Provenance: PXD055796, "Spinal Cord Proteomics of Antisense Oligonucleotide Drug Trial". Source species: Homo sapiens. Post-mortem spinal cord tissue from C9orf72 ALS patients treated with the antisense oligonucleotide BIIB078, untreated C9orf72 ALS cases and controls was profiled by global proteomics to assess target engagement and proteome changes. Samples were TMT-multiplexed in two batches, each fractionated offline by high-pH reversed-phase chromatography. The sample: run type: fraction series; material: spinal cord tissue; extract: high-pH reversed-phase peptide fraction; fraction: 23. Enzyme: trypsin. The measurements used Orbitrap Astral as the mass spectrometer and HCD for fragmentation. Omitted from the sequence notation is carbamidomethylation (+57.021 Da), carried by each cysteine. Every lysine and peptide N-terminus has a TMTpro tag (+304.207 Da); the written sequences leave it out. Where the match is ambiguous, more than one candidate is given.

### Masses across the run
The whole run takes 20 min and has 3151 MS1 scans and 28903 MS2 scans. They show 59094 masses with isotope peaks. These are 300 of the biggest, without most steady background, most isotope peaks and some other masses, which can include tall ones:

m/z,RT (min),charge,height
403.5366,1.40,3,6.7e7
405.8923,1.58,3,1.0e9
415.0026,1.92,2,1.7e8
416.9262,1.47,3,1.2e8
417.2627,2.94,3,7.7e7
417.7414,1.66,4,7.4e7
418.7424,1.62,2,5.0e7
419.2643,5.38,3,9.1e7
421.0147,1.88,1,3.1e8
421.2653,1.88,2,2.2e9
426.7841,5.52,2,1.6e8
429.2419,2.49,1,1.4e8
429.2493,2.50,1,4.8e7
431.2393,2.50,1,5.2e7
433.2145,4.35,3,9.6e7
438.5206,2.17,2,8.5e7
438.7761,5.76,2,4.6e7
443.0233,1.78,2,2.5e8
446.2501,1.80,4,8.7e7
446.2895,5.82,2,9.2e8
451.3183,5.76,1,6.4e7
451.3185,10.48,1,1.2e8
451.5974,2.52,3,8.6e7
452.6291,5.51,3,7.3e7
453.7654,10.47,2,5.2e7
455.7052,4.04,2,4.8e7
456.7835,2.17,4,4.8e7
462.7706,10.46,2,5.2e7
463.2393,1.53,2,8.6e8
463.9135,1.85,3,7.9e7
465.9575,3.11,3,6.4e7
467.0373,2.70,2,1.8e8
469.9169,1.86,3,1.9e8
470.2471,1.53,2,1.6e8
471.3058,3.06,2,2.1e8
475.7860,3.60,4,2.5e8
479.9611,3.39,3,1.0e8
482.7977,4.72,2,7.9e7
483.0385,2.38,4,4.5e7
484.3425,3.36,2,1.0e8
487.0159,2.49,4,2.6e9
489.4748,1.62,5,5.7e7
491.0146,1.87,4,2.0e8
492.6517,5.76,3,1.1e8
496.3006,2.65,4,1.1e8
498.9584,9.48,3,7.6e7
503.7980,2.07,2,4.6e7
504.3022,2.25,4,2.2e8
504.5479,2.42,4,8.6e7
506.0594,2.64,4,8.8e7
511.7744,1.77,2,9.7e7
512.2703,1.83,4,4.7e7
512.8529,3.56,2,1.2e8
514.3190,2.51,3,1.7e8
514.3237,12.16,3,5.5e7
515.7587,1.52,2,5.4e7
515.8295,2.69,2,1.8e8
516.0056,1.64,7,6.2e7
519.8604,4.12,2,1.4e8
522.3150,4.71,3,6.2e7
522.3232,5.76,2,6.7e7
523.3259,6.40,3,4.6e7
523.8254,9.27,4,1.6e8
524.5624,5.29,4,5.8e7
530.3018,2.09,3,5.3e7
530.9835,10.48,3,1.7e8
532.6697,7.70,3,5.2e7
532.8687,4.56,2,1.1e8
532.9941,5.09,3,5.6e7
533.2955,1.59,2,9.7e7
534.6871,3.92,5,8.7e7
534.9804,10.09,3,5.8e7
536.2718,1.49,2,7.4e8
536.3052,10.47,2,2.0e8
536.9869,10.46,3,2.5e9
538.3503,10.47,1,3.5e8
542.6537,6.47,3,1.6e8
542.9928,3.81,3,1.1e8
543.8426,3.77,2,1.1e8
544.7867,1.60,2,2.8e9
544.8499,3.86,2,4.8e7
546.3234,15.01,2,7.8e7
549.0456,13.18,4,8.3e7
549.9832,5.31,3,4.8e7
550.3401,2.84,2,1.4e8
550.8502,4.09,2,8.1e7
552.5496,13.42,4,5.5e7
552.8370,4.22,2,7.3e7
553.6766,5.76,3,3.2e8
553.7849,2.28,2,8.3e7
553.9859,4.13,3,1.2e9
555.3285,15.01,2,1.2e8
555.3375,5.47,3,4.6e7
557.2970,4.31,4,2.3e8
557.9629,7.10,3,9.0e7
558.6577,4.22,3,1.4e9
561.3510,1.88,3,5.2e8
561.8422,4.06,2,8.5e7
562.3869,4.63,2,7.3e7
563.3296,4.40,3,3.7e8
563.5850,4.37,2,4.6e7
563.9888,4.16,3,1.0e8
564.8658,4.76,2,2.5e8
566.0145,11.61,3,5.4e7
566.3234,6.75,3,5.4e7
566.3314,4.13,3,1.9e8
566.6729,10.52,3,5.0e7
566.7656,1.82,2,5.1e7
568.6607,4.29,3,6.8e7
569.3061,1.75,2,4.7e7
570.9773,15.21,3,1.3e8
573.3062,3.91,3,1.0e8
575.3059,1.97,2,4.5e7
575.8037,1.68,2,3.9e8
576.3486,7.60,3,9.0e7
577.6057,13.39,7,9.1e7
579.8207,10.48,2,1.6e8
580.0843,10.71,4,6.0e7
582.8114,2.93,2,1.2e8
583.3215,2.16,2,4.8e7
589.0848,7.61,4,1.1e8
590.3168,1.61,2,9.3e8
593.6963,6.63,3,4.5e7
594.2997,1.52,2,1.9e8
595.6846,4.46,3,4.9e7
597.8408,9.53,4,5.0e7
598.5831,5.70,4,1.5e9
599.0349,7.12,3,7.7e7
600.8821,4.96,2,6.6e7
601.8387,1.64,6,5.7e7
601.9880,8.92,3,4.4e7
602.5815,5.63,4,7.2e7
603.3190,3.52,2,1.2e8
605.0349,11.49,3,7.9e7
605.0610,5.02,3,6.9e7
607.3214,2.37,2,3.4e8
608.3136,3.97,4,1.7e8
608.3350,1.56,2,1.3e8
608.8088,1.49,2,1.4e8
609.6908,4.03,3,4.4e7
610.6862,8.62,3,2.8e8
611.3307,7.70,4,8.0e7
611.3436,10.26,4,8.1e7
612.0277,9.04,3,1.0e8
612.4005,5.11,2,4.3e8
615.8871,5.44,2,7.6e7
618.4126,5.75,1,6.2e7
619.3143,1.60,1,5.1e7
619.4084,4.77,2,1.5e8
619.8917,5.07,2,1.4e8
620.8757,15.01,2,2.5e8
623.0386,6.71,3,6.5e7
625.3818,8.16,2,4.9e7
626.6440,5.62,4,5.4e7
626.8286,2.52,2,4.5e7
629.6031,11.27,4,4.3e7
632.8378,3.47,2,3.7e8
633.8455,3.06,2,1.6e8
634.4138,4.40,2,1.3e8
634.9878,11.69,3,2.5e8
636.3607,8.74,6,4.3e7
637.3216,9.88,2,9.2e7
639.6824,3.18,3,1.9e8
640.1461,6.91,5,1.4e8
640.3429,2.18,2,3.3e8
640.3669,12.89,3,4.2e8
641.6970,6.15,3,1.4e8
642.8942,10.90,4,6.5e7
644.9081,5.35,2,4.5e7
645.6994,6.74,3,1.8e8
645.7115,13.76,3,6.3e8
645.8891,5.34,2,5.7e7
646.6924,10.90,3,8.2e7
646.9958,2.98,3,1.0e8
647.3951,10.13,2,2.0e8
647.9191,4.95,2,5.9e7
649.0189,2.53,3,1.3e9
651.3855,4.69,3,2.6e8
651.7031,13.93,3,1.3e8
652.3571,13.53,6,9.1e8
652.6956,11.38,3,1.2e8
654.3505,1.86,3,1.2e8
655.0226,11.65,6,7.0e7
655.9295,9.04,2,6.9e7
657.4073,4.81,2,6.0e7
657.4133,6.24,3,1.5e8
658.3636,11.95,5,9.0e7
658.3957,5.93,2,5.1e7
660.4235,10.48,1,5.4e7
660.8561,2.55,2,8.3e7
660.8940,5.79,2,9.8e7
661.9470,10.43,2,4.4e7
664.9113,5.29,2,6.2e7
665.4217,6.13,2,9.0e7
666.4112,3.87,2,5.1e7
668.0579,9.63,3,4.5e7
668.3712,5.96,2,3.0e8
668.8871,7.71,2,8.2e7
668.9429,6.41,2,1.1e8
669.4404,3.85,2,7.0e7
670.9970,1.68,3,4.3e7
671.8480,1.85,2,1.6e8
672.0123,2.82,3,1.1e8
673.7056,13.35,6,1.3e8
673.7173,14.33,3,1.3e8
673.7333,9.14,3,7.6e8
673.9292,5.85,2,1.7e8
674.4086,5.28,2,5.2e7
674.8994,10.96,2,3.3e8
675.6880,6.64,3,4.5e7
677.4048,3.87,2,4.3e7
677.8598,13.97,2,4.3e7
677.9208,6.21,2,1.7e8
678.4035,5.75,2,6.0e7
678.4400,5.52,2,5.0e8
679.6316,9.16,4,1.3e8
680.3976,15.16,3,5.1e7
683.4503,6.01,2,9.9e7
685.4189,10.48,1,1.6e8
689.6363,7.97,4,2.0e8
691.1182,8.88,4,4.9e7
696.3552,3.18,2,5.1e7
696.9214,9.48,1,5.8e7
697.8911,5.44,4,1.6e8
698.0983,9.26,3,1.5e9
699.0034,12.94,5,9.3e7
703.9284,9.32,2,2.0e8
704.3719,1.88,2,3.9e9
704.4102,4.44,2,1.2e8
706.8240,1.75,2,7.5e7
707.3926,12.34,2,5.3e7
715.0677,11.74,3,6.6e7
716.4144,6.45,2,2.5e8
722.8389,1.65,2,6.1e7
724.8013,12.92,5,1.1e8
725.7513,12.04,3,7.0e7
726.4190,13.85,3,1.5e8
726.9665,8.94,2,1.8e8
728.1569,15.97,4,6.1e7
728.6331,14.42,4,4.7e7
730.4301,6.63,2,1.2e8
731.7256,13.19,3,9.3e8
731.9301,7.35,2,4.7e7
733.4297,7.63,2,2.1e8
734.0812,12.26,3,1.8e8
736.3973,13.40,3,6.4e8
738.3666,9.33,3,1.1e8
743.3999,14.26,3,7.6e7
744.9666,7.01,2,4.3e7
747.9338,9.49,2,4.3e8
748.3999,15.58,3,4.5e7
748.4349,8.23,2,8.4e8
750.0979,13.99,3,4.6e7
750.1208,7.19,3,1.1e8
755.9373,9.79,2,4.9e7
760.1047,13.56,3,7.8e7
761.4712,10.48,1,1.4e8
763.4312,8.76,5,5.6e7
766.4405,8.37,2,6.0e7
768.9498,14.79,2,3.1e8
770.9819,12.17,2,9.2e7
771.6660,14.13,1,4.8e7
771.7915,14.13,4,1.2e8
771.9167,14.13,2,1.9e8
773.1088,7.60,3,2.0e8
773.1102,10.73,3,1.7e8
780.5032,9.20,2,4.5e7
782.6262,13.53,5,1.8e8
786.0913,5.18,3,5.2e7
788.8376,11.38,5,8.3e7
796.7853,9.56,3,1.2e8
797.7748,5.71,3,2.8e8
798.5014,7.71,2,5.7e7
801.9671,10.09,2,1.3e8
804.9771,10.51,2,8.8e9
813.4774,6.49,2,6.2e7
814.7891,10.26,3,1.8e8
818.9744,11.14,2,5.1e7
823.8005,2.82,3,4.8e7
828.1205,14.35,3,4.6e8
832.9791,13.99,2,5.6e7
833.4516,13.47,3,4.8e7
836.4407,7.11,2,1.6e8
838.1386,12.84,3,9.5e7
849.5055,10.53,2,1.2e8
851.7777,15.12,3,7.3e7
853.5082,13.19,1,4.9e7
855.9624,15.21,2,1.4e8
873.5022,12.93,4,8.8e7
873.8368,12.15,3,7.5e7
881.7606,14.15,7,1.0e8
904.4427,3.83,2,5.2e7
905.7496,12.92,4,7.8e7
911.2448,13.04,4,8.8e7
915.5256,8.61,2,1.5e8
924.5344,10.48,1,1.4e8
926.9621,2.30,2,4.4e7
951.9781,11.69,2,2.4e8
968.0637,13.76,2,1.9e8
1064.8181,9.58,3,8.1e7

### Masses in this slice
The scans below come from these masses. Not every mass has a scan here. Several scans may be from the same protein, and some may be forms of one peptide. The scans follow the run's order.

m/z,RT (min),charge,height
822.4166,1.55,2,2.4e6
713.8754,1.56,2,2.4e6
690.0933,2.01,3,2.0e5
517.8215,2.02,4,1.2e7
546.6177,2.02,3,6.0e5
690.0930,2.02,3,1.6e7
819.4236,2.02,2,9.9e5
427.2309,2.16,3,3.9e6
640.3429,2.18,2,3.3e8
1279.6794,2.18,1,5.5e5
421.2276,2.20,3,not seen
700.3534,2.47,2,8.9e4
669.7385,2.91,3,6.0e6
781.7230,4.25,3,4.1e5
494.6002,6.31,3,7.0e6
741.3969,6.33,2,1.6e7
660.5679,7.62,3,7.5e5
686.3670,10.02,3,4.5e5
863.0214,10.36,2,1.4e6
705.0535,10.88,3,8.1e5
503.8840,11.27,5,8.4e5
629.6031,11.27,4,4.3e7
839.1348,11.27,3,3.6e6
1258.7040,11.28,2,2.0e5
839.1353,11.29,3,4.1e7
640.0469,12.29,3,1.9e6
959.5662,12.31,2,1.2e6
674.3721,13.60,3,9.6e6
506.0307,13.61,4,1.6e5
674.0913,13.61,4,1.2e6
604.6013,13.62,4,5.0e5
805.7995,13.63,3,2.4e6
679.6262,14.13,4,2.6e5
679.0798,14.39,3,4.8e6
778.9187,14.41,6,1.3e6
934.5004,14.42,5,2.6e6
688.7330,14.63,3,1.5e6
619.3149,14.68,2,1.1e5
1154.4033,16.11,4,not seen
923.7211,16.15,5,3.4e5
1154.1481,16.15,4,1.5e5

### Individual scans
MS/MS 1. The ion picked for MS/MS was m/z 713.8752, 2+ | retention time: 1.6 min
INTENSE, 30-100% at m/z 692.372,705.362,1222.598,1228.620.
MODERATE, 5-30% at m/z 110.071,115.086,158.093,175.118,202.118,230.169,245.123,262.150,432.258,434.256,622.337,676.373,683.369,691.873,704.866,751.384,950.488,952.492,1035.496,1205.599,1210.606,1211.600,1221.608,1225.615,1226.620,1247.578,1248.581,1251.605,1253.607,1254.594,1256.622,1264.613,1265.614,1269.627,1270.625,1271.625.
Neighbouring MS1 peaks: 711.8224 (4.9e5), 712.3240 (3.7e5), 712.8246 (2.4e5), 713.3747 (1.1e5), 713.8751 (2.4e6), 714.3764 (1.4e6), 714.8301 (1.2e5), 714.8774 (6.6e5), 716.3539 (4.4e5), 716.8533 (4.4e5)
Fragment assignments:
y1 +R: 175.118
y2 +S: 262.150
y4 +GI: 432.258
y6 +SR[Deamidated]: 676.373
b1 +E: 434.256
b3 +TS: 622.337
b4 +E: 751.384
y1-NH3: 158.093
y2-NH3: 245.123
b7-NH3: 1035.496
prec-H2O++: 704.866
prec-NH3++: 705.362
Top hit: ETSESR[Deamidated]GISR
Confidence: 85%
From: Band 4.1-like protein 2 (EPB41L2, O43491)

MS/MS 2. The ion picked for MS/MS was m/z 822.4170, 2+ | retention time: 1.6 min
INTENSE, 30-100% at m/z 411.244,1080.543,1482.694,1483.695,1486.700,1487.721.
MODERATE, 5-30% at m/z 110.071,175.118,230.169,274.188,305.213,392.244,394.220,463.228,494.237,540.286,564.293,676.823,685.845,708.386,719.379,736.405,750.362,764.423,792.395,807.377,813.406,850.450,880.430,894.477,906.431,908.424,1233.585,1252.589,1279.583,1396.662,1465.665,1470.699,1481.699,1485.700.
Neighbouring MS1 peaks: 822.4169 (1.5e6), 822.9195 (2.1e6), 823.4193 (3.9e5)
Fragment assignments:
y1 +R: 175.118
y2 +V: 274.188
y3 +H: 411.244
y4 +E: 540.286
y6 +PV: 736.405
y8 +GT: 894.477
y10 +GE: 1080.543
y12 +GD: 1252.589
b1 +S: 392.244
b3 +GD: 564.293
b5 +GE: 750.362
b6 +G: 807.377
b7 +T: 908.424
b10 +PVE: 1233.585
y3-NH3: 394.220
y6-NH3: 719.379
b11-H2O++: 676.823
a7: 880.430
prec-H2O++: 813.406
internal PVEH: 463.228
immonium H: 110.071
whole tag: 305.213
Top hit: SGDGEGTPVEHVR
Confidence: 99%
From: Cytoplasmic FMR1-interacting protein 1 (CYFIP1, Q7L576)

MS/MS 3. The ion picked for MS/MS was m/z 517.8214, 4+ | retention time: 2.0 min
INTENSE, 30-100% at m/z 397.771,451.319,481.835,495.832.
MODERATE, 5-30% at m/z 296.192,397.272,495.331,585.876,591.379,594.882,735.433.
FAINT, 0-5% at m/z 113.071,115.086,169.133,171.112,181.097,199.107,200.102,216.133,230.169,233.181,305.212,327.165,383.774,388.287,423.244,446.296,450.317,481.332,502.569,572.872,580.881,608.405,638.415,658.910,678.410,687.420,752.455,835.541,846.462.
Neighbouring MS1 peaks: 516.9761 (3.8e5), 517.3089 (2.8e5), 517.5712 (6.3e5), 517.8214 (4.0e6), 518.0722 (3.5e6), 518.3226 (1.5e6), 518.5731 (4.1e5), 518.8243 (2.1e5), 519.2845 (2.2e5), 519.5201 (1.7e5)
Fragment assignments:
y1 +K: 451.319
y2 +R[Deamidated]: 608.405
y4 +GS: 752.455
b2++ +GK: 397.771
b3++ +P: 446.296
b4++ +V: 495.832
b6++ +PT: 594.882
b7++ +Q: 658.910
b8++ +G: 687.420
y2-NH3: 591.379
y2-NH3++: 296.192
y3-NH3: 678.410
y4-NH3: 735.433
b6-H2O++: 585.876
internal PT-CO: 171.112
internal PT-H2O: 181.097
internal PT: 199.107
internal PTQ: 327.165
whole tag: 305.212
Top hit: GKPVPTQGSR[Deamidated]K
Confidence: 90%
From: 2',3'-cyclic-nucleotide 3'-phosphodiesterase (CNP, P09543)

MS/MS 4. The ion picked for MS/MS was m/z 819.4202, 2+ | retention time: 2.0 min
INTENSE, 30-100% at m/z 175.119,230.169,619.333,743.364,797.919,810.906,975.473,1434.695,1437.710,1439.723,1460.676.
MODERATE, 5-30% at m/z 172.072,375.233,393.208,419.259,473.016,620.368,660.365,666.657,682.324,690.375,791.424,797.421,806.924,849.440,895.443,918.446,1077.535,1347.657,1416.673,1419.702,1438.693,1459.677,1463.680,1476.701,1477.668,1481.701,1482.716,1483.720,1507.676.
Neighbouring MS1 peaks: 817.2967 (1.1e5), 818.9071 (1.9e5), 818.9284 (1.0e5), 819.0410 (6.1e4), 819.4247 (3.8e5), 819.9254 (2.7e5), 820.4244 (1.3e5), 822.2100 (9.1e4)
Fragment assignments:
y1 +R: 175.119
y3 +LS: 375.233
y6 +VGE: 660.365
y8 +EE: 918.446
y9 +G: 975.473
b2 +GG: 419.259
b6: 849.440
b8 +EV: 1077.535
prec-NH3++: 810.906
Top hit: GGSR[Deamidated]GEEVGELSR
Confidence: 85%
From: 2',3'-cyclic-nucleotide 3'-phosphodiesterase (CNP, P09543)

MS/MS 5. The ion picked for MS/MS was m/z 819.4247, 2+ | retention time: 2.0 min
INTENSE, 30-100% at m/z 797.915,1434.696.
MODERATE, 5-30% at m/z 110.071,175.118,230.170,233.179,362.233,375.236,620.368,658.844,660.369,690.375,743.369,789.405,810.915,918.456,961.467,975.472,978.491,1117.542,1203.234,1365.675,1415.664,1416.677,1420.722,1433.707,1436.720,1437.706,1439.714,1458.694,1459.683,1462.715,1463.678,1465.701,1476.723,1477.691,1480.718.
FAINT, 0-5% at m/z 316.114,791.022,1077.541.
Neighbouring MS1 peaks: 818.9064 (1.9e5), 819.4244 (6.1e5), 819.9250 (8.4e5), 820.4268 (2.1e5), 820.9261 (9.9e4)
The same precursor as scan 4 and at about the same time. Shared peaks include scan 4's b8, y1, y3, y6, y8 and y9.
Fragment assignments:
y1 +R: 175.118
y3 +LS: 375.236
y6 +VGE: 660.369
y7 +E: 789.405
y8 +E: 918.456
y9 +G: 975.472
b1 +G: 362.233
b7: 978.491
b8 +V: 1077.541
b7-NH3: 961.467
b9-NH3: 1117.542
prec-NH3++: 810.915
internal GEE: 316.114
Top hit: GGSR[Deamidated]GEEVGELSR
Confidence: 65%
From: 2',3'-cyclic-nucleotide 3'-phosphodiesterase (CNP, P09543), if the peptide is right

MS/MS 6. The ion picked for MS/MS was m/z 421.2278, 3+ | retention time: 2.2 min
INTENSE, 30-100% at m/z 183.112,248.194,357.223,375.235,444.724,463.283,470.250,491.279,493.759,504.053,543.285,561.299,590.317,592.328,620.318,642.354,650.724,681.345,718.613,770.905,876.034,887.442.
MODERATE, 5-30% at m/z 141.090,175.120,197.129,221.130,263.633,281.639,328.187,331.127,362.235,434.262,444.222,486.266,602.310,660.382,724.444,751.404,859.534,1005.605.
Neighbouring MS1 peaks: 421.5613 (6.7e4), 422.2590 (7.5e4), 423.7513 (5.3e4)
Fragment assignments:
y1 +R: 175.120
y3 +LS: 375.235
y4 +E[Dehydrated]: 486.266
y5 +G: 543.285
y6 +V: 642.354
b1 +G: 362.235
b2 +E: 491.279
b3 +E: 620.318
b6 +VGE[Dehydrated]: 887.442
y3-H2O: 357.223
y5-NH3++: 263.633
b3-H2O: 602.310
a2: 463.283
a3: 592.328
Top hit: GEEVGE[Dehydrated]LSR
Confidence: 85%
From: 2',3'-cyclic-nucleotide 3'-phosphodiesterase (CNP, P09543)

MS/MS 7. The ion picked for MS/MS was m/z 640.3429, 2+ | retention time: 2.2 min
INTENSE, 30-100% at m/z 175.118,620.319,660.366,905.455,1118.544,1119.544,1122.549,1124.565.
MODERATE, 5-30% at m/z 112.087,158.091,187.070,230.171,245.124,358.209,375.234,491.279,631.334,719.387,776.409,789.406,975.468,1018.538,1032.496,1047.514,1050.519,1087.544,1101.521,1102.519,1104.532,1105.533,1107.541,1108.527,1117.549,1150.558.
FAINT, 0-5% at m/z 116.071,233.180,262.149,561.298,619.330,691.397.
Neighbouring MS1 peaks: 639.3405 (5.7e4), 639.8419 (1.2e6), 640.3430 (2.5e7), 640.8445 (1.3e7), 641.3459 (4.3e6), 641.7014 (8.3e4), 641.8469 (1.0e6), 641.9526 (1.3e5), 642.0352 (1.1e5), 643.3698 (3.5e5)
Against scan 6, the neutral mass is about 18.01 Da heavier. The peaks in common include that scan's b2, b3, y1 and y3. Shifted by that mass: scan 6's b6 to 905.455, y5 to 561.298, y6 to 660.366.
Fragment assignments:
y1 +R: 175.118
y2 +S: 262.149
y3 +L: 375.234
y5 +GE: 561.298
y6 +V: 660.366
y7 +E: 789.406
b2 +GE: 491.279
b3 +E: 620.319
b4 +V: 719.387
b5 +G: 776.409
b6 +E: 905.455
b7 +L: 1018.538
y1-NH3: 158.091
y2-NH3: 245.124
y3-NH3: 358.209
a4: 691.397
prec-H2O++: 631.334
immonium R-NH3: 112.087
Top hit: GEEVGELSR
Confidence: 99%
From: 2',3'-cyclic-nucleotide 3'-phosphodiesterase (CNP, P09543)

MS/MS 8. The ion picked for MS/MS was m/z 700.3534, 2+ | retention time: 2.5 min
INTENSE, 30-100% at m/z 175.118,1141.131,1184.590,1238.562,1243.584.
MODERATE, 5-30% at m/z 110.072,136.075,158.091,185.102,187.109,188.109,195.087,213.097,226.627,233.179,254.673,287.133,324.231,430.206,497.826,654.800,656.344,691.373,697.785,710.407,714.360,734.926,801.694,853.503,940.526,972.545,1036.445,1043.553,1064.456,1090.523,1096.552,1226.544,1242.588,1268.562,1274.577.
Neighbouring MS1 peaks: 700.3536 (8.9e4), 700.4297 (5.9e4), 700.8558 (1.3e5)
Fragment assignments:
y1 +R: 175.118
b3 +YLE: 710.407
b7: 1096.552
y1-NH3: 158.091
y2-NH3: 287.133
immonium Y: 136.075
Top hit: YLEEGEAER
Confidence: 90%
From: Nesprin-1 (SYNE1, Q8NF91)

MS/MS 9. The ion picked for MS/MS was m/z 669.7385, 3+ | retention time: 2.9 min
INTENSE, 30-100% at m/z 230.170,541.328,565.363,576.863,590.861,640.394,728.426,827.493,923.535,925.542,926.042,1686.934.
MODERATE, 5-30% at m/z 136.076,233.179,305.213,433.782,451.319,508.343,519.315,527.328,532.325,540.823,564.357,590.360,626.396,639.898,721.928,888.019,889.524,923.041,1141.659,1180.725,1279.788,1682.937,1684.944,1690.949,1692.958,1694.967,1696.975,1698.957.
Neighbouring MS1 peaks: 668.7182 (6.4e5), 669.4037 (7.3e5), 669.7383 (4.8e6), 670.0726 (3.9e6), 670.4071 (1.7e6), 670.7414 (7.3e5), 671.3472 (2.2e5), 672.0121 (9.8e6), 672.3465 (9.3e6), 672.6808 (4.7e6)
Fragment assignments:
y1 +K: 451.319
y2 +G: 508.343
y3 +G: 565.363
y4 +Y: 728.426
y5 +V: 827.493
y9: 1141.659
b2++ +KE: 433.782
b5++ +GGT: 541.328
b6 +V: 1180.725
b6++: 590.861
b7 +V: 1279.788
b7++: 640.394
b8++ +Y: 721.928
b5-H2O++: 532.325
immonium Y: 136.076
whole tag: 305.213
Top hit: KEGGTVVYGGK
Confidence: 99%
From: Alpha-aminoadipic semialdehyde dehydrogenase (ALDH7A1, P49419)

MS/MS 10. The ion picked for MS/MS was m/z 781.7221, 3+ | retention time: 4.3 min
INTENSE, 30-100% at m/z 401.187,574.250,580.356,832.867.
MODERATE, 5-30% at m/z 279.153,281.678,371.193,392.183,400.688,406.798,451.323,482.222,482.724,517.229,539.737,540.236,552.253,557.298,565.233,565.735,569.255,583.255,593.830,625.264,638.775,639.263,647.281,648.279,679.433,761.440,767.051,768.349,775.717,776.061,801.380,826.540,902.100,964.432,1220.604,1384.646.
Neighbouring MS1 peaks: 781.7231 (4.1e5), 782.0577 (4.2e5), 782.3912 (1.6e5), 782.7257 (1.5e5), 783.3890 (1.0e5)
Fragment assignments:
y1 +K: 451.323
y2 +E: 580.356
y3 +V: 679.433
b2 +DH: 557.298
b2++: 279.153
b4++ +ED: 401.187
b5 +Y: 964.432
b5++: 482.724
b6++ +N: 539.737
b7++ +S: 583.255
b10++ +ELQ: 768.349
b11++ +E: 832.867
y2-H2O++: 281.678
b4-H2O++: 392.183
b7-H2O++: 574.250
b8-H2O++: 638.775
b8-NH3++: 639.263
prec-H2O+++: 775.717
internal ELQ: 371.193
b6++ isotope: 540.236
Top hit: DHEDYNSELQEVEK
Confidence: 99%
From: Nesprin-1 (SYNE1, Q8NF91)

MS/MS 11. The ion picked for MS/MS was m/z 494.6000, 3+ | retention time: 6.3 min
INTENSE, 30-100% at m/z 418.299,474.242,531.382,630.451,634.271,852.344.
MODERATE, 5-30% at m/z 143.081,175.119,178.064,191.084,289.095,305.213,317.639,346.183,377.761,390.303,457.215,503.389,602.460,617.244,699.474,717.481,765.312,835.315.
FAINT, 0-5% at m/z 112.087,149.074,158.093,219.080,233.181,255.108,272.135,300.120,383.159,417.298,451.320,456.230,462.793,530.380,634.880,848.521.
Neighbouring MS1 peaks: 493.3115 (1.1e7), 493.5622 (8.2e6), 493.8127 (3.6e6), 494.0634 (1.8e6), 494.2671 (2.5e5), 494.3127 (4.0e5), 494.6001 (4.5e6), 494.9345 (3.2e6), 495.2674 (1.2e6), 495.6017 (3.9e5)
Fragment assignments:
y1 +R: 175.119
y3 +GN: 346.183
y4 +Q: 474.242
y5 +C: 634.271
y5++: 317.639
y6 +M: 765.312
y6++: 383.159
y7 +S: 852.344
b1 +L: 418.299
b2 +L: 531.382
b3 +V: 630.451
b4 +S: 717.481
b5 +M: 848.521
y1-NH3: 158.093
y2-NH3: 272.135
y4-H2O: 456.230
y4-NH3: 457.215
y5-NH3: 617.244
y7-NH3: 835.315
b4-H2O: 699.474
a1: 390.303
a2: 503.389
a3: 602.460
internal SM-CO: 191.084
internal SM: 219.080
internal CQ: 289.095
immonium R-NH3: 112.087
whole tag: 305.213
Top hit: LLVSMCQGNR
Confidence: 99%
From: Annexin A7 (ANXA7, P20073)

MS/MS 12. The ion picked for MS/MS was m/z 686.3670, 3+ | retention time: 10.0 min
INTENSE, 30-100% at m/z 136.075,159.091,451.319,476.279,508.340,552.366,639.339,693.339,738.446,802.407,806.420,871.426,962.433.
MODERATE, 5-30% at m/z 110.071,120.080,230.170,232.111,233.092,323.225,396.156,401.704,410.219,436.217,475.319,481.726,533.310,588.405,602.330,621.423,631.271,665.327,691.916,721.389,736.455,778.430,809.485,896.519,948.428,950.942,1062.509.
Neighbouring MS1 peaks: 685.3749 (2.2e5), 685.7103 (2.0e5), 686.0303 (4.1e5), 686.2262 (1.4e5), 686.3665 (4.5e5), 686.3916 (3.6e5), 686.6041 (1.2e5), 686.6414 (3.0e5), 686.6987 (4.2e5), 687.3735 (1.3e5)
Fragment assignments:
y1 +K: 451.319
y2 +T: 552.366
y3 +W: 738.446
y4 +A: 809.485
y5 +S: 896.519
b2 +GN: 476.279
b3 +Y: 639.339
b4 +Y: 802.407
b5 +C: 962.433
immonium Y: 136.075
immonium W: 159.091
Top hit: GNYYCVVSAWTK at M+1
Confidence: 99%
From: Prostaglandin F2 receptor negative regulator (PTGFRN, Q9P2B2)

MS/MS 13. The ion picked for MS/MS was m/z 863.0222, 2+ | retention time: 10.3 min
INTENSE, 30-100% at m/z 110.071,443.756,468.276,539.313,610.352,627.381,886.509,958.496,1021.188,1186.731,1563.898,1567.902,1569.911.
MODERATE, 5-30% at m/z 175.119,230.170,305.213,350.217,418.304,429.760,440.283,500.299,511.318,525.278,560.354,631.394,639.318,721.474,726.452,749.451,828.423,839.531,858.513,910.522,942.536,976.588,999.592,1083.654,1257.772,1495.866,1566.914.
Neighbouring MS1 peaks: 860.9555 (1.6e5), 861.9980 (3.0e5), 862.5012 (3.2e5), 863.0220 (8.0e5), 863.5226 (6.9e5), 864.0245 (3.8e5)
Fragment assignments:
y1 +R: 175.119
y5: 627.381
y6 +V: 726.452
y7 +L: 839.531
y8 +H: 976.588
y10 +PL: 1186.731
y11 +A: 1257.772
b1 +Y: 468.276
b2 +A: 539.313
b4 +PL: 749.451
b5 +H: 886.509
b6 +L: 999.592
b6++: 500.299
y5-NH3: 610.352
a1: 440.283
a2: 511.318
a5: 858.513
internal HLV: 350.217
internal PLHLV: 560.354
immonium H: 110.071
whole tag: 305.213
Top hit: YAPLHLVPLIER
Confidence: 99%
From: Cytoplasmic FMR1-interacting protein 1 (CYFIP1, Q7L576) (or a close relative)

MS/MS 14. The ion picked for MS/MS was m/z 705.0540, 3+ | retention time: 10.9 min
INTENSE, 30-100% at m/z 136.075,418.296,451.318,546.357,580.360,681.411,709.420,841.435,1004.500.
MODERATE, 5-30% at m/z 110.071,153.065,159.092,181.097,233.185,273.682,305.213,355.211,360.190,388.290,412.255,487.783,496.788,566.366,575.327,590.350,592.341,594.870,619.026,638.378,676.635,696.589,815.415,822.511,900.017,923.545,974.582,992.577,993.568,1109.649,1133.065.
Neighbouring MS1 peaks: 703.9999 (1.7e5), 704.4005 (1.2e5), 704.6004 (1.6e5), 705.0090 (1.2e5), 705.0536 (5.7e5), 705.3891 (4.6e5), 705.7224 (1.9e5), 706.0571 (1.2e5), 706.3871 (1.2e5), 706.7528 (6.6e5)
Fragment assignments:
y1 +K: 451.318
y2 +E: 580.360
y3 +T: 681.411
y4 +C: 841.435
y5 +Y: 1004.500
b1 +L: 418.296
b2 +Q: 546.357
b3 +Y: 709.420
b4 +L: 822.511
b5 +T: 923.545
b7 +SV: 1109.649
b6-H2O: 992.577
b6-NH3: 993.568
immonium Y: 136.075
whole tag: 305.213
Top hit: LQYLTSVYCTEK
Confidence: 99%
From: Nesprin-1 (SYNE1, Q8NF91)

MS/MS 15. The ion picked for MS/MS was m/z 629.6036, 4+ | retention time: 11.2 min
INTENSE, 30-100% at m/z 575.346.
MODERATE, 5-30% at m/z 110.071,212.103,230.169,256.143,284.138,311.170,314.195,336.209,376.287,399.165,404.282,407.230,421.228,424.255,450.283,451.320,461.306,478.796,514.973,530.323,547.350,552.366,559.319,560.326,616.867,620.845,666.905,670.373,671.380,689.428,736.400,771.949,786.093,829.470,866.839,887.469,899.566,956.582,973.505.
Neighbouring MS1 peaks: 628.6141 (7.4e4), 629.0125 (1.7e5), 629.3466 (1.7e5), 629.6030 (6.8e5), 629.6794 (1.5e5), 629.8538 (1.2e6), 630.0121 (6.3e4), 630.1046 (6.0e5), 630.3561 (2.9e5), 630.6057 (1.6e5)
Fragment assignments:
y1 +K: 451.320
y2 +T: 552.366
y3 +H: 689.428
y5 +PL: 899.566
y5++: 450.283
y6 +G: 956.582
y6++: 478.796
y7++ +Y: 560.326
y8++ +L: 616.867
y11++ +PNV: 771.949
y11+++: 514.973
y12++ +D: 829.470
b1 +V: 404.282
b2 +G: 461.306
b3 +N: 575.346
b6 +PWD: 973.505
y3-H2O++: 336.209
a1: 376.287
a3: 547.350
internal NP: 212.103
internal PW-CO: 256.143
internal PW: 284.138
internal PNV: 311.170
internal PWD: 399.165
internal PNVL: 424.255
immonium H: 110.071
Top hit: VGNPWDPNVLYGPLHTK
Confidence: 99%
From: Alpha-aminoadipic semialdehyde dehydrogenase (ALDH7A1, P49419)

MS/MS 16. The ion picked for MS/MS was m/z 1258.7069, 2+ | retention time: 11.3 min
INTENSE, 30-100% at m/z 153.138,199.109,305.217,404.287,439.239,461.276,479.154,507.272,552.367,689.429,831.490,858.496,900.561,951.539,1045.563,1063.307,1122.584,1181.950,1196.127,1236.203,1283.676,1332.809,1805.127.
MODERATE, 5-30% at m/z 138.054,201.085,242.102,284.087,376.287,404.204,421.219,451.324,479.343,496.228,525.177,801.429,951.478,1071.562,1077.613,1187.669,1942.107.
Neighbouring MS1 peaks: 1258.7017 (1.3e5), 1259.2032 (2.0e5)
Fragment assignments:
y1 +K: 451.324
y2 +T: 552.367
y3 +H: 689.429
b1 +V: 404.287
b5: 858.496
b9: 1283.676
a1: 376.287
whole tag: 305.217
Top hit: VGNPWDPNVLYGPLHTK at M+1
Confidence: 60%
From: Alpha-aminoadipic semialdehyde dehydrogenase (ALDH7A1, P49419), if the peptide is right

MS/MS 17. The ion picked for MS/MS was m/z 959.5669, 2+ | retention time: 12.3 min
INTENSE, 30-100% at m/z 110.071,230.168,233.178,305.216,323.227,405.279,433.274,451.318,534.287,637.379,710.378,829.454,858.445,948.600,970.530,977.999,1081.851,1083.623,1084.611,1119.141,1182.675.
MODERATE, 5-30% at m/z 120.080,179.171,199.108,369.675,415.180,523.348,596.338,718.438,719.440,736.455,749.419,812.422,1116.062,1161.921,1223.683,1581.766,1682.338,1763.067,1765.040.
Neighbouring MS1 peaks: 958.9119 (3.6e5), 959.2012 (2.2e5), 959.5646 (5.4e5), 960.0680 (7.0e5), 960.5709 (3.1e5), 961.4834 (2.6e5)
Fragment assignments:
y1 +K: 451.318
y3 +GE: 637.379
y4 +V: 736.455
y6 +LV: 948.600
b1 +Q: 433.274
b2 +Y: 596.338
b3 +N: 710.378
b5 +FI: 970.530
b6 +L: 1083.623
b7 +V: 1182.675
y4-H2O: 718.438
y4-NH3: 719.440
a1: 405.279
immonium F: 120.080
whole tag: 305.216
Top hit: QYNFILVVGEK
Confidence: 99%
From: Threonine--tRNA ligase 2, cytoplasmic (TARS3, A2RTX5) (or a close relative)

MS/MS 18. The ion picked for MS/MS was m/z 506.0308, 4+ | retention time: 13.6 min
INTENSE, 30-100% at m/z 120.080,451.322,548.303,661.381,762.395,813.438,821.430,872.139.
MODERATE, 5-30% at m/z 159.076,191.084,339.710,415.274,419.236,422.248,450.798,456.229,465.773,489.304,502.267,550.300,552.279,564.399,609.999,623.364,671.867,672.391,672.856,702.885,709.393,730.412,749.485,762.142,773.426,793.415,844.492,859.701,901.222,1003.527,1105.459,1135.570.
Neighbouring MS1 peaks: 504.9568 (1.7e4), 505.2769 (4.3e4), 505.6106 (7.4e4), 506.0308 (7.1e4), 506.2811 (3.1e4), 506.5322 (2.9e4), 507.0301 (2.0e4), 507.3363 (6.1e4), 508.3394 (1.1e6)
Fragment assignments:
y1 +K: 451.322
y2 +L: 564.399
b3 +GGE: 548.303
b4 +L: 661.381
b5 +C: 821.430
y9-H2O++: 671.867
y11-NH3++: 793.415
b7-H2O: 1003.527
immonium F: 120.080
Top hit: GGELCLSMASFLK
Confidence: 90%
From: Acyl-coenzyme A thioesterase 1 (ACOT1, Q86TX2) (or a close relative)

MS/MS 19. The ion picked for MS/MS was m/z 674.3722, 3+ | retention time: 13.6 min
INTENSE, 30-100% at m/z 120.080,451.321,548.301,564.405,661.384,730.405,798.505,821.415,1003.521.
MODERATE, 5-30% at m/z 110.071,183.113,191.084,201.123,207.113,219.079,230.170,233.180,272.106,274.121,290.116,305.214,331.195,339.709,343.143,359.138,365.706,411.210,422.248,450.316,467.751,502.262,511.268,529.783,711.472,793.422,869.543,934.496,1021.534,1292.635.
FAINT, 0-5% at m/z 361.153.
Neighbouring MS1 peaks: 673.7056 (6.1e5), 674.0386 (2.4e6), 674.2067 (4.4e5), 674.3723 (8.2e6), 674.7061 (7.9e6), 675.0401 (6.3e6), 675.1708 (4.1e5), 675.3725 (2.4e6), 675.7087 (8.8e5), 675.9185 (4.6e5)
Same neutral mass as scan 18, in a different charge state and at about the same time. Recurring here: scan 18's b3, b4, b5, y1 and y2.
Fragment assignments:
y1 +K: 451.321
y2 +L: 564.405
y3 +F: 711.472
y4 +S: 798.505
y5 +A: 869.543
b3 +GGE: 548.301
b4 +L: 661.384
b5 +C: 821.415
b6 +L: 934.496
b7 +S: 1021.534
y11-NH3++: 793.422
b7-H2O: 1003.521
b10-H2O: 1292.635
internal LS-H2O: 183.113
internal SM-CO: 191.084
internal LS: 201.123
internal SM: 219.079
internal SMA-H2O: 272.106
internal LC: 274.121
internal SMA: 290.116
internal CLS-H2O: 343.143
internal CLS: 361.153
immonium F: 120.080
whole tag: 305.214
Top hit: GGELCLSMASFLK
Confidence: 99%
From: Acyl-coenzyme A thioesterase 1 (ACOT1, Q86TX2) (or a close relative)

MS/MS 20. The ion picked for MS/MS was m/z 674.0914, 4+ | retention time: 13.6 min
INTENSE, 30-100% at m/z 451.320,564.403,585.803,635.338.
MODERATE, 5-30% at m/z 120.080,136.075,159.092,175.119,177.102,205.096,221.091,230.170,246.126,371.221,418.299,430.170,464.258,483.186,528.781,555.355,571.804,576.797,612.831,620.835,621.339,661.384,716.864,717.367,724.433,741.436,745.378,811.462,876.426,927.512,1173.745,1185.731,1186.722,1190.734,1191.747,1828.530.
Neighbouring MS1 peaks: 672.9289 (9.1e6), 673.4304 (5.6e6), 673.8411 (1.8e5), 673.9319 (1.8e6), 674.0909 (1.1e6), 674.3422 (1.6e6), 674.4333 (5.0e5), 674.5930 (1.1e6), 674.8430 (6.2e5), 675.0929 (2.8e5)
Fragment assignments:
y1 +K: 451.320
y2 +I: 564.403
y3 +C: 724.433
y4 +S: 811.462
b1 +I: 418.299
b2 +H: 555.355
b3 +W: 741.436
b3++: 371.221
b4 +W: 927.512
b4++: 464.258
b5++ +E: 528.781
b6++ +N: 585.803
b7++ +V: 635.338
b8++ +Y: 716.864
b9++ +G: 745.378
b11++ +FD: 876.426
b6-H2O++: 576.797
internal GF-CO: 177.102
internal GF: 205.096
internal YG: 221.091
internal WEN: 430.170
internal YGFD: 483.186
immonium F: 120.080
immonium Y: 136.075
immonium W: 159.092
b8++ isotope: 717.367
Top hit: IHWWENVYGFDMSCIK
Confidence: 99%
From: Protein arginine N-methyltransferase 1 (PRMT1, Q99873)

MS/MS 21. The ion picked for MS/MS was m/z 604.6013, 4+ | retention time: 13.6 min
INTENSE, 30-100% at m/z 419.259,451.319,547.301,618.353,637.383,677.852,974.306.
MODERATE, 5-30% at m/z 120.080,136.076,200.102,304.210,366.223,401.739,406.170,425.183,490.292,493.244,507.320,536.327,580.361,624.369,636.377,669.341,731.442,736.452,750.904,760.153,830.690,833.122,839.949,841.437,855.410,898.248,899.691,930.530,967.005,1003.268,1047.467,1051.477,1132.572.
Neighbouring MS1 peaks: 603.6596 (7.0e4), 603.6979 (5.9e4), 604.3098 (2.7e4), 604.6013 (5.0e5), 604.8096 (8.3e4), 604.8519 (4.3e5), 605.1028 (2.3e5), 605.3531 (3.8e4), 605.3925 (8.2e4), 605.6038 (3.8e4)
Against scan 17, this peptide measures about 497.26 Da heavier. The peaks in common include that scan's y1, y3 and y4. Moved by the same mass: scan 17's b1 to 930.530 (b6 here).
Fragment assignments:
y1 +K: 451.319
y2 +E: 580.361
y3 +G: 637.383
y4 +V: 736.452
b1 +N: 419.259
b2 +A: 490.292
b3 +Q: 618.353
b4 +L: 731.442
b6 +AQ: 930.530
internal AQ: 200.102
internal QYN: 406.170
internal YNF: 425.183
immonium F: 120.080
immonium Y: 136.076
Top hit: NAQLAQYNFILVVGEK
Confidence: 99%
From: Threonine--tRNA ligase 2, cytoplasmic (TARS3, A2RTX5) (or a close relative)

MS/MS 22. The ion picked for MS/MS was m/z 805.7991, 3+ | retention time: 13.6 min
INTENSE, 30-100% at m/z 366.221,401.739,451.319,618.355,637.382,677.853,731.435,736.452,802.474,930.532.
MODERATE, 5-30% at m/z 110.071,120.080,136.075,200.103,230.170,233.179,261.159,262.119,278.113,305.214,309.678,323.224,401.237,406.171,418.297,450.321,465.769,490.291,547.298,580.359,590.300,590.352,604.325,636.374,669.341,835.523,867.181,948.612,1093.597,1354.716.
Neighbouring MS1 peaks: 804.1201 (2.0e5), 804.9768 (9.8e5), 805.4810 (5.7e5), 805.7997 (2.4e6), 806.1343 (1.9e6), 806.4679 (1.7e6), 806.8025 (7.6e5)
Same neutral mass as scan 21, in a different charge state and at about the same time. The peaks in common include scan 21's b2, b3, b4, b6, y1, y2, y3 and y4.
Fragment assignments:
y1 +K: 451.319
y2 +E: 580.359
y3 +G: 637.382
y4 +V: 736.452
y5 +V: 835.523
y6 +L: 948.612
b2 +NA: 490.291
b3 +Q: 618.355
b4 +L: 731.435
b5 +A: 802.474
b6 +Q: 930.532
b7 +Y: 1093.597
b9 +NF: 1354.716
a3: 590.352
internal AQ: 200.103
internal FI: 261.159
internal NF: 262.119
internal YN: 278.113
internal QYN: 406.171
immonium F: 120.080
immonium Y: 136.075
whole tag: 305.214
Top hit: NAQLAQYNFILVVGEK
Confidence: 99%
From: Threonine--tRNA ligase 2, cytoplasmic (TARS3, A2RTX5) (or a close relative)

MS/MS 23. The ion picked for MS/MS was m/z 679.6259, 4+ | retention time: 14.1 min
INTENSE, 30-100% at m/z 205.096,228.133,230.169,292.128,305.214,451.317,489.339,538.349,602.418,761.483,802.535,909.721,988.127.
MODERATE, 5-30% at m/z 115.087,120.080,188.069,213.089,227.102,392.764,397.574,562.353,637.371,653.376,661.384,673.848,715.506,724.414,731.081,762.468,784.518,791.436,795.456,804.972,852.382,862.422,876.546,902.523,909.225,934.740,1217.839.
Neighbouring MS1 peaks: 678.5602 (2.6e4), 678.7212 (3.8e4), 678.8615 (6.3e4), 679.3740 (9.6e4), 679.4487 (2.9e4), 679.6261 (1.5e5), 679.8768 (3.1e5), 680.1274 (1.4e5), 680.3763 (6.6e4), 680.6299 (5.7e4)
Fragment assignments:
y1 +K: 451.317
y2 +S: 538.349
y3 +D: 653.376
y4 +A: 724.414
b2 +AI: 489.339
b3 +I: 602.418
b4 +L: 715.506
b5 +S: 802.535
b5-H2O: 784.518
immonium F: 120.080
whole tag: 305.214
Top hit: AIILSINLCSPEFTQADSK
Confidence: 90%
From: Nesprin-1 (SYNE1, Q8NF91)

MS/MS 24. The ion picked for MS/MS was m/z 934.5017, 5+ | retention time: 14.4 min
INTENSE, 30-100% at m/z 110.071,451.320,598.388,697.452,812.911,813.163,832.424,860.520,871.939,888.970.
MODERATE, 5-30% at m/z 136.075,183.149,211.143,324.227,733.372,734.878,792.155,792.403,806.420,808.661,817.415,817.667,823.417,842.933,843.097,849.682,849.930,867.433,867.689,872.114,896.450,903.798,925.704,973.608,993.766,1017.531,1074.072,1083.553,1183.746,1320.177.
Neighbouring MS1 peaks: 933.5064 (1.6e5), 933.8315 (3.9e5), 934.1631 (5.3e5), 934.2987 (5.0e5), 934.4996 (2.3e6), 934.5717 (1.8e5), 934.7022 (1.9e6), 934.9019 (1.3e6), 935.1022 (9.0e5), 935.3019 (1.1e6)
Fragment assignments:
y1 +K: 451.320
y2 +F: 598.388
y3 +V: 697.452
y4 +Y: 860.520
y5 +L: 973.608
y7 +PI: 1183.746
b10++: 733.372
b12++ +PT: 832.424
b13++ +I: 888.970
b16++ +VTG: 1017.531
b17++ +L: 1074.072
b21+++: 843.097
b22+++ +S: 872.114
b12-H2O++: 823.417
internal PI-CO: 183.149
internal PI: 211.143
internal PIL: 324.227
immonium H: 110.071
immonium Y: 136.075
Top hit: VMDRPGNYVEPTIVTGLGHDASIAHTETFAPILYVFK at M+1
Confidence: 90%
From: Alpha-aminoadipic semialdehyde dehydrogenase (ALDH7A1, P49419)

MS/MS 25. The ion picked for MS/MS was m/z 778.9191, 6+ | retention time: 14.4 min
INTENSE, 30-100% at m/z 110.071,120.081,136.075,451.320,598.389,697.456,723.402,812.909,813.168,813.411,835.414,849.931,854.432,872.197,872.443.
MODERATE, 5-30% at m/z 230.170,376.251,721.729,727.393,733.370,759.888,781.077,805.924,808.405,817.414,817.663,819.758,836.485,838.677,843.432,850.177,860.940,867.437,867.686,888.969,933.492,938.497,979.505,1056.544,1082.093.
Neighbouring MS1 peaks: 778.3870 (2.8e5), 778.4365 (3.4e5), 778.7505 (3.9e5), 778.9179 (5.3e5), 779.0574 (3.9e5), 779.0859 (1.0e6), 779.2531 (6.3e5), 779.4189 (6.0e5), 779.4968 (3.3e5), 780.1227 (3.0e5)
Fragment assignments:
y1 +K: 451.320
y2 +F: 598.389
y3 +V: 697.456
b10++: 733.370
b13++ +PTI: 888.969
b14++ +V: 938.497
b19+++: 781.077
b24+++: 933.492
b7-H2O: 1056.544
immonium H: 110.071
immonium F: 120.081
immonium Y: 136.075
Top hit: VMDRPGNYVEPTIVTGLGHDASIAHTETFAPILYVFK at M+1
Confidence: 60%
From: Alpha-aminoadipic semialdehyde dehydrogenase (ALDH7A1, P49419), if the peptide is right

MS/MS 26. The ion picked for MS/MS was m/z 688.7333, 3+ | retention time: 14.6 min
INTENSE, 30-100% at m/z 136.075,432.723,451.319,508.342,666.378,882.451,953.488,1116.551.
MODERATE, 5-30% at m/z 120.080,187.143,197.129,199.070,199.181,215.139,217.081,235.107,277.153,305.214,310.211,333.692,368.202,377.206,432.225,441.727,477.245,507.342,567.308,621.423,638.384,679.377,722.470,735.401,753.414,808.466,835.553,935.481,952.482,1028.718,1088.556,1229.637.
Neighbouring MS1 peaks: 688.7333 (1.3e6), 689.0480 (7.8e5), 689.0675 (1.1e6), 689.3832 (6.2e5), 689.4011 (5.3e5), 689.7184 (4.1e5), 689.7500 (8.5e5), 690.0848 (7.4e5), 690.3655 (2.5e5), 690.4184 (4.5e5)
Fragment assignments:
y1 +K: 451.319
y2 +G: 508.342
y3 +L: 621.423
y4 +T: 722.470
y5 +I: 835.553
b2 +DF: 567.308
b3 +V: 666.378
b4 +S: 753.414
b5 +E: 882.451
b6 +A: 953.488
b7 +Y: 1116.551
b8 +L: 1229.637
b4-H2O: 735.401
b6-H2O: 935.481
a3: 638.384
a7: 1088.556
internal IT-CO: 187.143
internal IT-H2O: 197.129
internal SE-H2O: 199.070
internal IT: 215.139
internal SE: 217.081
internal AY: 235.107
internal YL: 277.153
immonium F: 120.080
immonium Y: 136.075
whole tag: 305.214
Top hit: DFVSEAYLITLGK
Confidence: 55%
Next best: DFVSEAYLLTLGK [40%]
From: Cytoplasmic FMR1-interacting protein 1 (CYFIP1, Q7L576) (or a close relative)

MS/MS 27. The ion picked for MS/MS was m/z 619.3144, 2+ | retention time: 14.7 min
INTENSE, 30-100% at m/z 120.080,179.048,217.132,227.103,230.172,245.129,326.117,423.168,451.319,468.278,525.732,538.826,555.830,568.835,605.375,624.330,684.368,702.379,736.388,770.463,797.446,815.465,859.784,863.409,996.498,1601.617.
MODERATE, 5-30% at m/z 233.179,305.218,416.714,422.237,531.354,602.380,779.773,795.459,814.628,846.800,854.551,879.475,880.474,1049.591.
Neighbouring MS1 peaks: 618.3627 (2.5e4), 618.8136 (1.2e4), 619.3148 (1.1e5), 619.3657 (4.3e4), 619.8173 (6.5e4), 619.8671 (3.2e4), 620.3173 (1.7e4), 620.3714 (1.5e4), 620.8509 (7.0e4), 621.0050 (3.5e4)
Fragment assignments:
y1 +C: 179.048
y2 +F: 326.117
y3 +P: 423.168
b1 +Y: 468.278
b3 +FS: 702.379
b4 +L: 815.465
b3-H2O: 684.368
b4-H2O: 797.446
immonium F: 120.080
Top hit: YFSLPFC
Confidence: 98%
From: Transmembrane 9 superfamily member 3 (TM9SF3, Q9HD45)

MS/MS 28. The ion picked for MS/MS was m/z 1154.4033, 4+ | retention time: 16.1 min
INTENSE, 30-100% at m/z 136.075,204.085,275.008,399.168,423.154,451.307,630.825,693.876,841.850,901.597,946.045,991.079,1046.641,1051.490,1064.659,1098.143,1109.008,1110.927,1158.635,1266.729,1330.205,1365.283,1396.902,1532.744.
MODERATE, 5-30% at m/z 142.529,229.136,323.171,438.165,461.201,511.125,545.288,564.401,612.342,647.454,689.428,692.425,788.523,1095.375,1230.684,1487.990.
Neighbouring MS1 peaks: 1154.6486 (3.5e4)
Fragment assignments:
y4: 692.425
b5: 788.523
b6 +L: 901.597
b7 +Y: 1064.659
b9 +SD: 1266.729
b7-H2O: 1046.641
immonium Y: 136.075
Top hit: LASVLLYSDYGIGEVPVEPLDVPLPSTIRPASPVAGSPK at M+2
Confidence: 60%
From: Bifunctional coenzyme A synthase (COASY, Q13057), if the peptide is right

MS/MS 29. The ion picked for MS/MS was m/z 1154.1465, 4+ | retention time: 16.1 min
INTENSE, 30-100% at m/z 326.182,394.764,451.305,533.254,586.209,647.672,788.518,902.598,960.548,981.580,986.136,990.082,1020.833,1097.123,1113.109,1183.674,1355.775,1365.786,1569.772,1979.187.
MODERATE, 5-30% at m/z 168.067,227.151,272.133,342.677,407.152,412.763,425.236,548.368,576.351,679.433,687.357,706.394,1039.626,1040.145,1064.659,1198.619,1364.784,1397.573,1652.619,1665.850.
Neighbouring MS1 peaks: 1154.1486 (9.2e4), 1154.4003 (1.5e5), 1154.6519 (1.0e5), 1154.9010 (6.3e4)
Fragment assignments:
y2 +PK: 548.368
y17: 1979.187
y17++: 990.082
y18++ +V: 1039.626
y19++ +D: 1097.123
y24++: 1364.784
b5: 788.518
b7 +LY: 1064.659
y17-NH3++: 981.580
y24-H2O++: 1355.775
internal EVPV: 425.236
Top hit: LASVLLYSDYGIGEVPVEPLDVPLPSTIRPASPVAGSPK at M+1
Confidence: 60%
From: Bifunctional coenzyme A synthase (COASY, Q13057), if the peptide is right

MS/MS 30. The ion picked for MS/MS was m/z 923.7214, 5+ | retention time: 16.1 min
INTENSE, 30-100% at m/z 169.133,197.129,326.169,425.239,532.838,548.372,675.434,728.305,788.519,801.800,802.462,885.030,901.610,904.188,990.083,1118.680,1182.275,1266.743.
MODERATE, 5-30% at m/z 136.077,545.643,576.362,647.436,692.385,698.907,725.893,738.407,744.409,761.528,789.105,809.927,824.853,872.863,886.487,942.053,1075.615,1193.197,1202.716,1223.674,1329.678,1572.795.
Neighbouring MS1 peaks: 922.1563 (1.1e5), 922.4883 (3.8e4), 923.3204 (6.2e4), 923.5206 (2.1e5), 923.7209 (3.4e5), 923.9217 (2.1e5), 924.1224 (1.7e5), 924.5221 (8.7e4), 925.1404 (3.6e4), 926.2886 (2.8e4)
Fragment assignments:
y2 +PK: 548.372
y17++: 990.083
y21+++: 801.800
b3 +LAS: 576.362
b4 +V: 675.434
b5 +L: 788.519
b6 +L: 901.610
b9 +YSD: 1266.743
y21-H2O++: 1193.197
a4: 647.436
internal EVP: 326.169
internal EVPV: 425.239
immonium Y: 136.077
Top hit: LASVLLYSDYGIGEVPVEPLDVPLPSTIRPASPVAGSPK at M+2
Confidence: 60%
From: Bifunctional coenzyme A synthase (COASY, Q13057), if the peptide is right

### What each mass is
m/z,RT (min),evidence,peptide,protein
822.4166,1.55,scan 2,SGDGEGTPVEHVR,CYFIP1
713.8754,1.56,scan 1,ETSESR[Deamidated]GISR,EPB41L2
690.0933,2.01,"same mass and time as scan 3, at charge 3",GKPVPTQGSR[Deamidated]K,CNP
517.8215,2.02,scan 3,GKPVPTQGSR[Deamidated]K,CNP
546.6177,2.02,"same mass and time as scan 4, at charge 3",GGSR[Deamidated]GEEVGELSR,CNP
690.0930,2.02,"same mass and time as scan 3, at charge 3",GKPVPTQGSR[Deamidated]K,CNP
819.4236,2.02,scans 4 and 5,GGSR[Deamidated]GEEVGELSR,CNP
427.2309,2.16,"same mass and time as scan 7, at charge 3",GEEVGELSR,CNP
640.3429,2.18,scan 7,GEEVGELSR,CNP
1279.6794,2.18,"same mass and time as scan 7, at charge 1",GEEVGELSR,CNP
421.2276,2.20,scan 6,GEEVGE[Dehydrated]LSR,CNP
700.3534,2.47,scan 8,YLEEGEAER,SYNE1
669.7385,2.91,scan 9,KEGGTVVYGGK,ALDH7A1
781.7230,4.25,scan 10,DHEDYNSELQEVEK,SYNE1
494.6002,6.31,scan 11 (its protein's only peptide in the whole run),LLVSMCQGNR,ANXA7 (rests on one peptide)
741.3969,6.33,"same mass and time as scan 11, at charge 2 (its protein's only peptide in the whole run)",LLVSMCQGNR,ANXA7 (rests on one peptide)
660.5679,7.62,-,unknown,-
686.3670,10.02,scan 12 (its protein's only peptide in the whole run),GNYYCVVSAWTK at M+1,PTGFRN (rests on one peptide)
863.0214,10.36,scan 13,YAPLHLVPLIER,CYFIP1 (or a close relative)
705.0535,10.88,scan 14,LQYLTSVYCTEK,SYNE1
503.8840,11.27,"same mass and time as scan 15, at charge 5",VGNPWDPNVLYGPLHTK,ALDH7A1
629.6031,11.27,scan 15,VGNPWDPNVLYGPLHTK,ALDH7A1
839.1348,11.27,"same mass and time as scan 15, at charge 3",VGNPWDPNVLYGPLHTK,ALDH7A1
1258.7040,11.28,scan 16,VGNPWDPNVLYGPLHTK at M+1 (uncertain),"ALDH7A1, if the peptide is right"
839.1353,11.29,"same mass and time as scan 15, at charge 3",VGNPWDPNVLYGPLHTK,ALDH7A1
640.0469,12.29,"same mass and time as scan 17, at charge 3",QYNFILVVGEK,TARS3 (or a close relative)
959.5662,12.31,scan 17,QYNFILVVGEK,TARS3 (or a close relative)
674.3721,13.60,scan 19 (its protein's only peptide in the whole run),GGELCLSMASFLK,ACOT1 (or a close relative) (rests on one peptide)
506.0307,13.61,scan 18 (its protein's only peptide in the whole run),GGELCLSMASFLK,ACOT1 (or a close relative) (rests on one peptide)
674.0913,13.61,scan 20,IHWWENVYGFDMSCIK,PRMT1
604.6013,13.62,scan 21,NAQLAQYNFILVVGEK,TARS3 (or a close relative)
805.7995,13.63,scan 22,NAQLAQYNFILVVGEK,TARS3 (or a close relative)
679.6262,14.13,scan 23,AIILSINLCSPEFTQADSK,SYNE1
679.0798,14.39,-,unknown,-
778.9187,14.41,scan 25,VMDRPGNYVEPTIVTGLGHDASIAHTETFAPILYVFK at M+1 (uncertain),"ALDH7A1, if the peptide is right"
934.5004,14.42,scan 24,VMDRPGNYVEPTIVTGLGHDASIAHTETFAPILYVFK at M+1,ALDH7A1
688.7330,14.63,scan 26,DFVSEAYLITLGK (I or L uncertain),CYFIP1 (or a close relative)
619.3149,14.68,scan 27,YFSLPFC,TM9SF3
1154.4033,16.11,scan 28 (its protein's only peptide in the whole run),LASVLLYSDYGIGEVPVEPLDVPLPSTIRPASPVAGSPK at M+2 (uncertain),"COASY, if the peptide is right (rests on one peptide)"
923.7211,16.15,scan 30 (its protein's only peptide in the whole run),LASVLLYSDYGIGEVPVEPLDVPLPSTIRPASPVAGSPK at M+2 (uncertain),"COASY, if the peptide is right (rests on one peptide)"
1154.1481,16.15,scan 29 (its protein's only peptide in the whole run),LASVLLYSDYGIGEVPVEPLDVPLPSTIRPASPVAGSPK at M+1 (uncertain),"COASY, if the peptide is right (rests on one peptide)"

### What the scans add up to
- Scans 2, 13 and 26: 3 peptides of Cytoplasmic FMR1-interacting protein 1 (CYFIP1, Q7L576). These scans cover residues 151-163, 1054-1065 and 1228-1240 of its 1253 residues. 2 of the peptides could also come from a close relative.
- Scans 3, 4, 6 and 7: 3 peptides of 2',3'-cyclic-nucleotide 3'-phosphodiesterase (CNP, P09543). These scans cover residues 357-369 and 401-411 of its 421 residues. Scan 5 may belong here too.
- Scans 8, 10, 14 and 23: 4 peptides of Nesprin-1 (SYNE1, Q8NF91). These scans cover residues 3777-3785, 3923-3936, 5590-5601 and 8497-8515 of its 8797 residues.
- Scans 9, 15 and 24: 3 peptides of Alpha-aminoadipic semialdehyde dehydrogenase (ALDH7A1, P49419). These scans cover residues 359-375 and 390-437 of its 539 residues. Scans 16 and 25 may belong here too.
- Scans 17, 21 and 22: 2 peptides of Threonine--tRNA ligase 2, cytoplasmic (TARS3, A2RTX5). These scans cover residues 743-758 of its 802 residues. Each could also come from a close relative.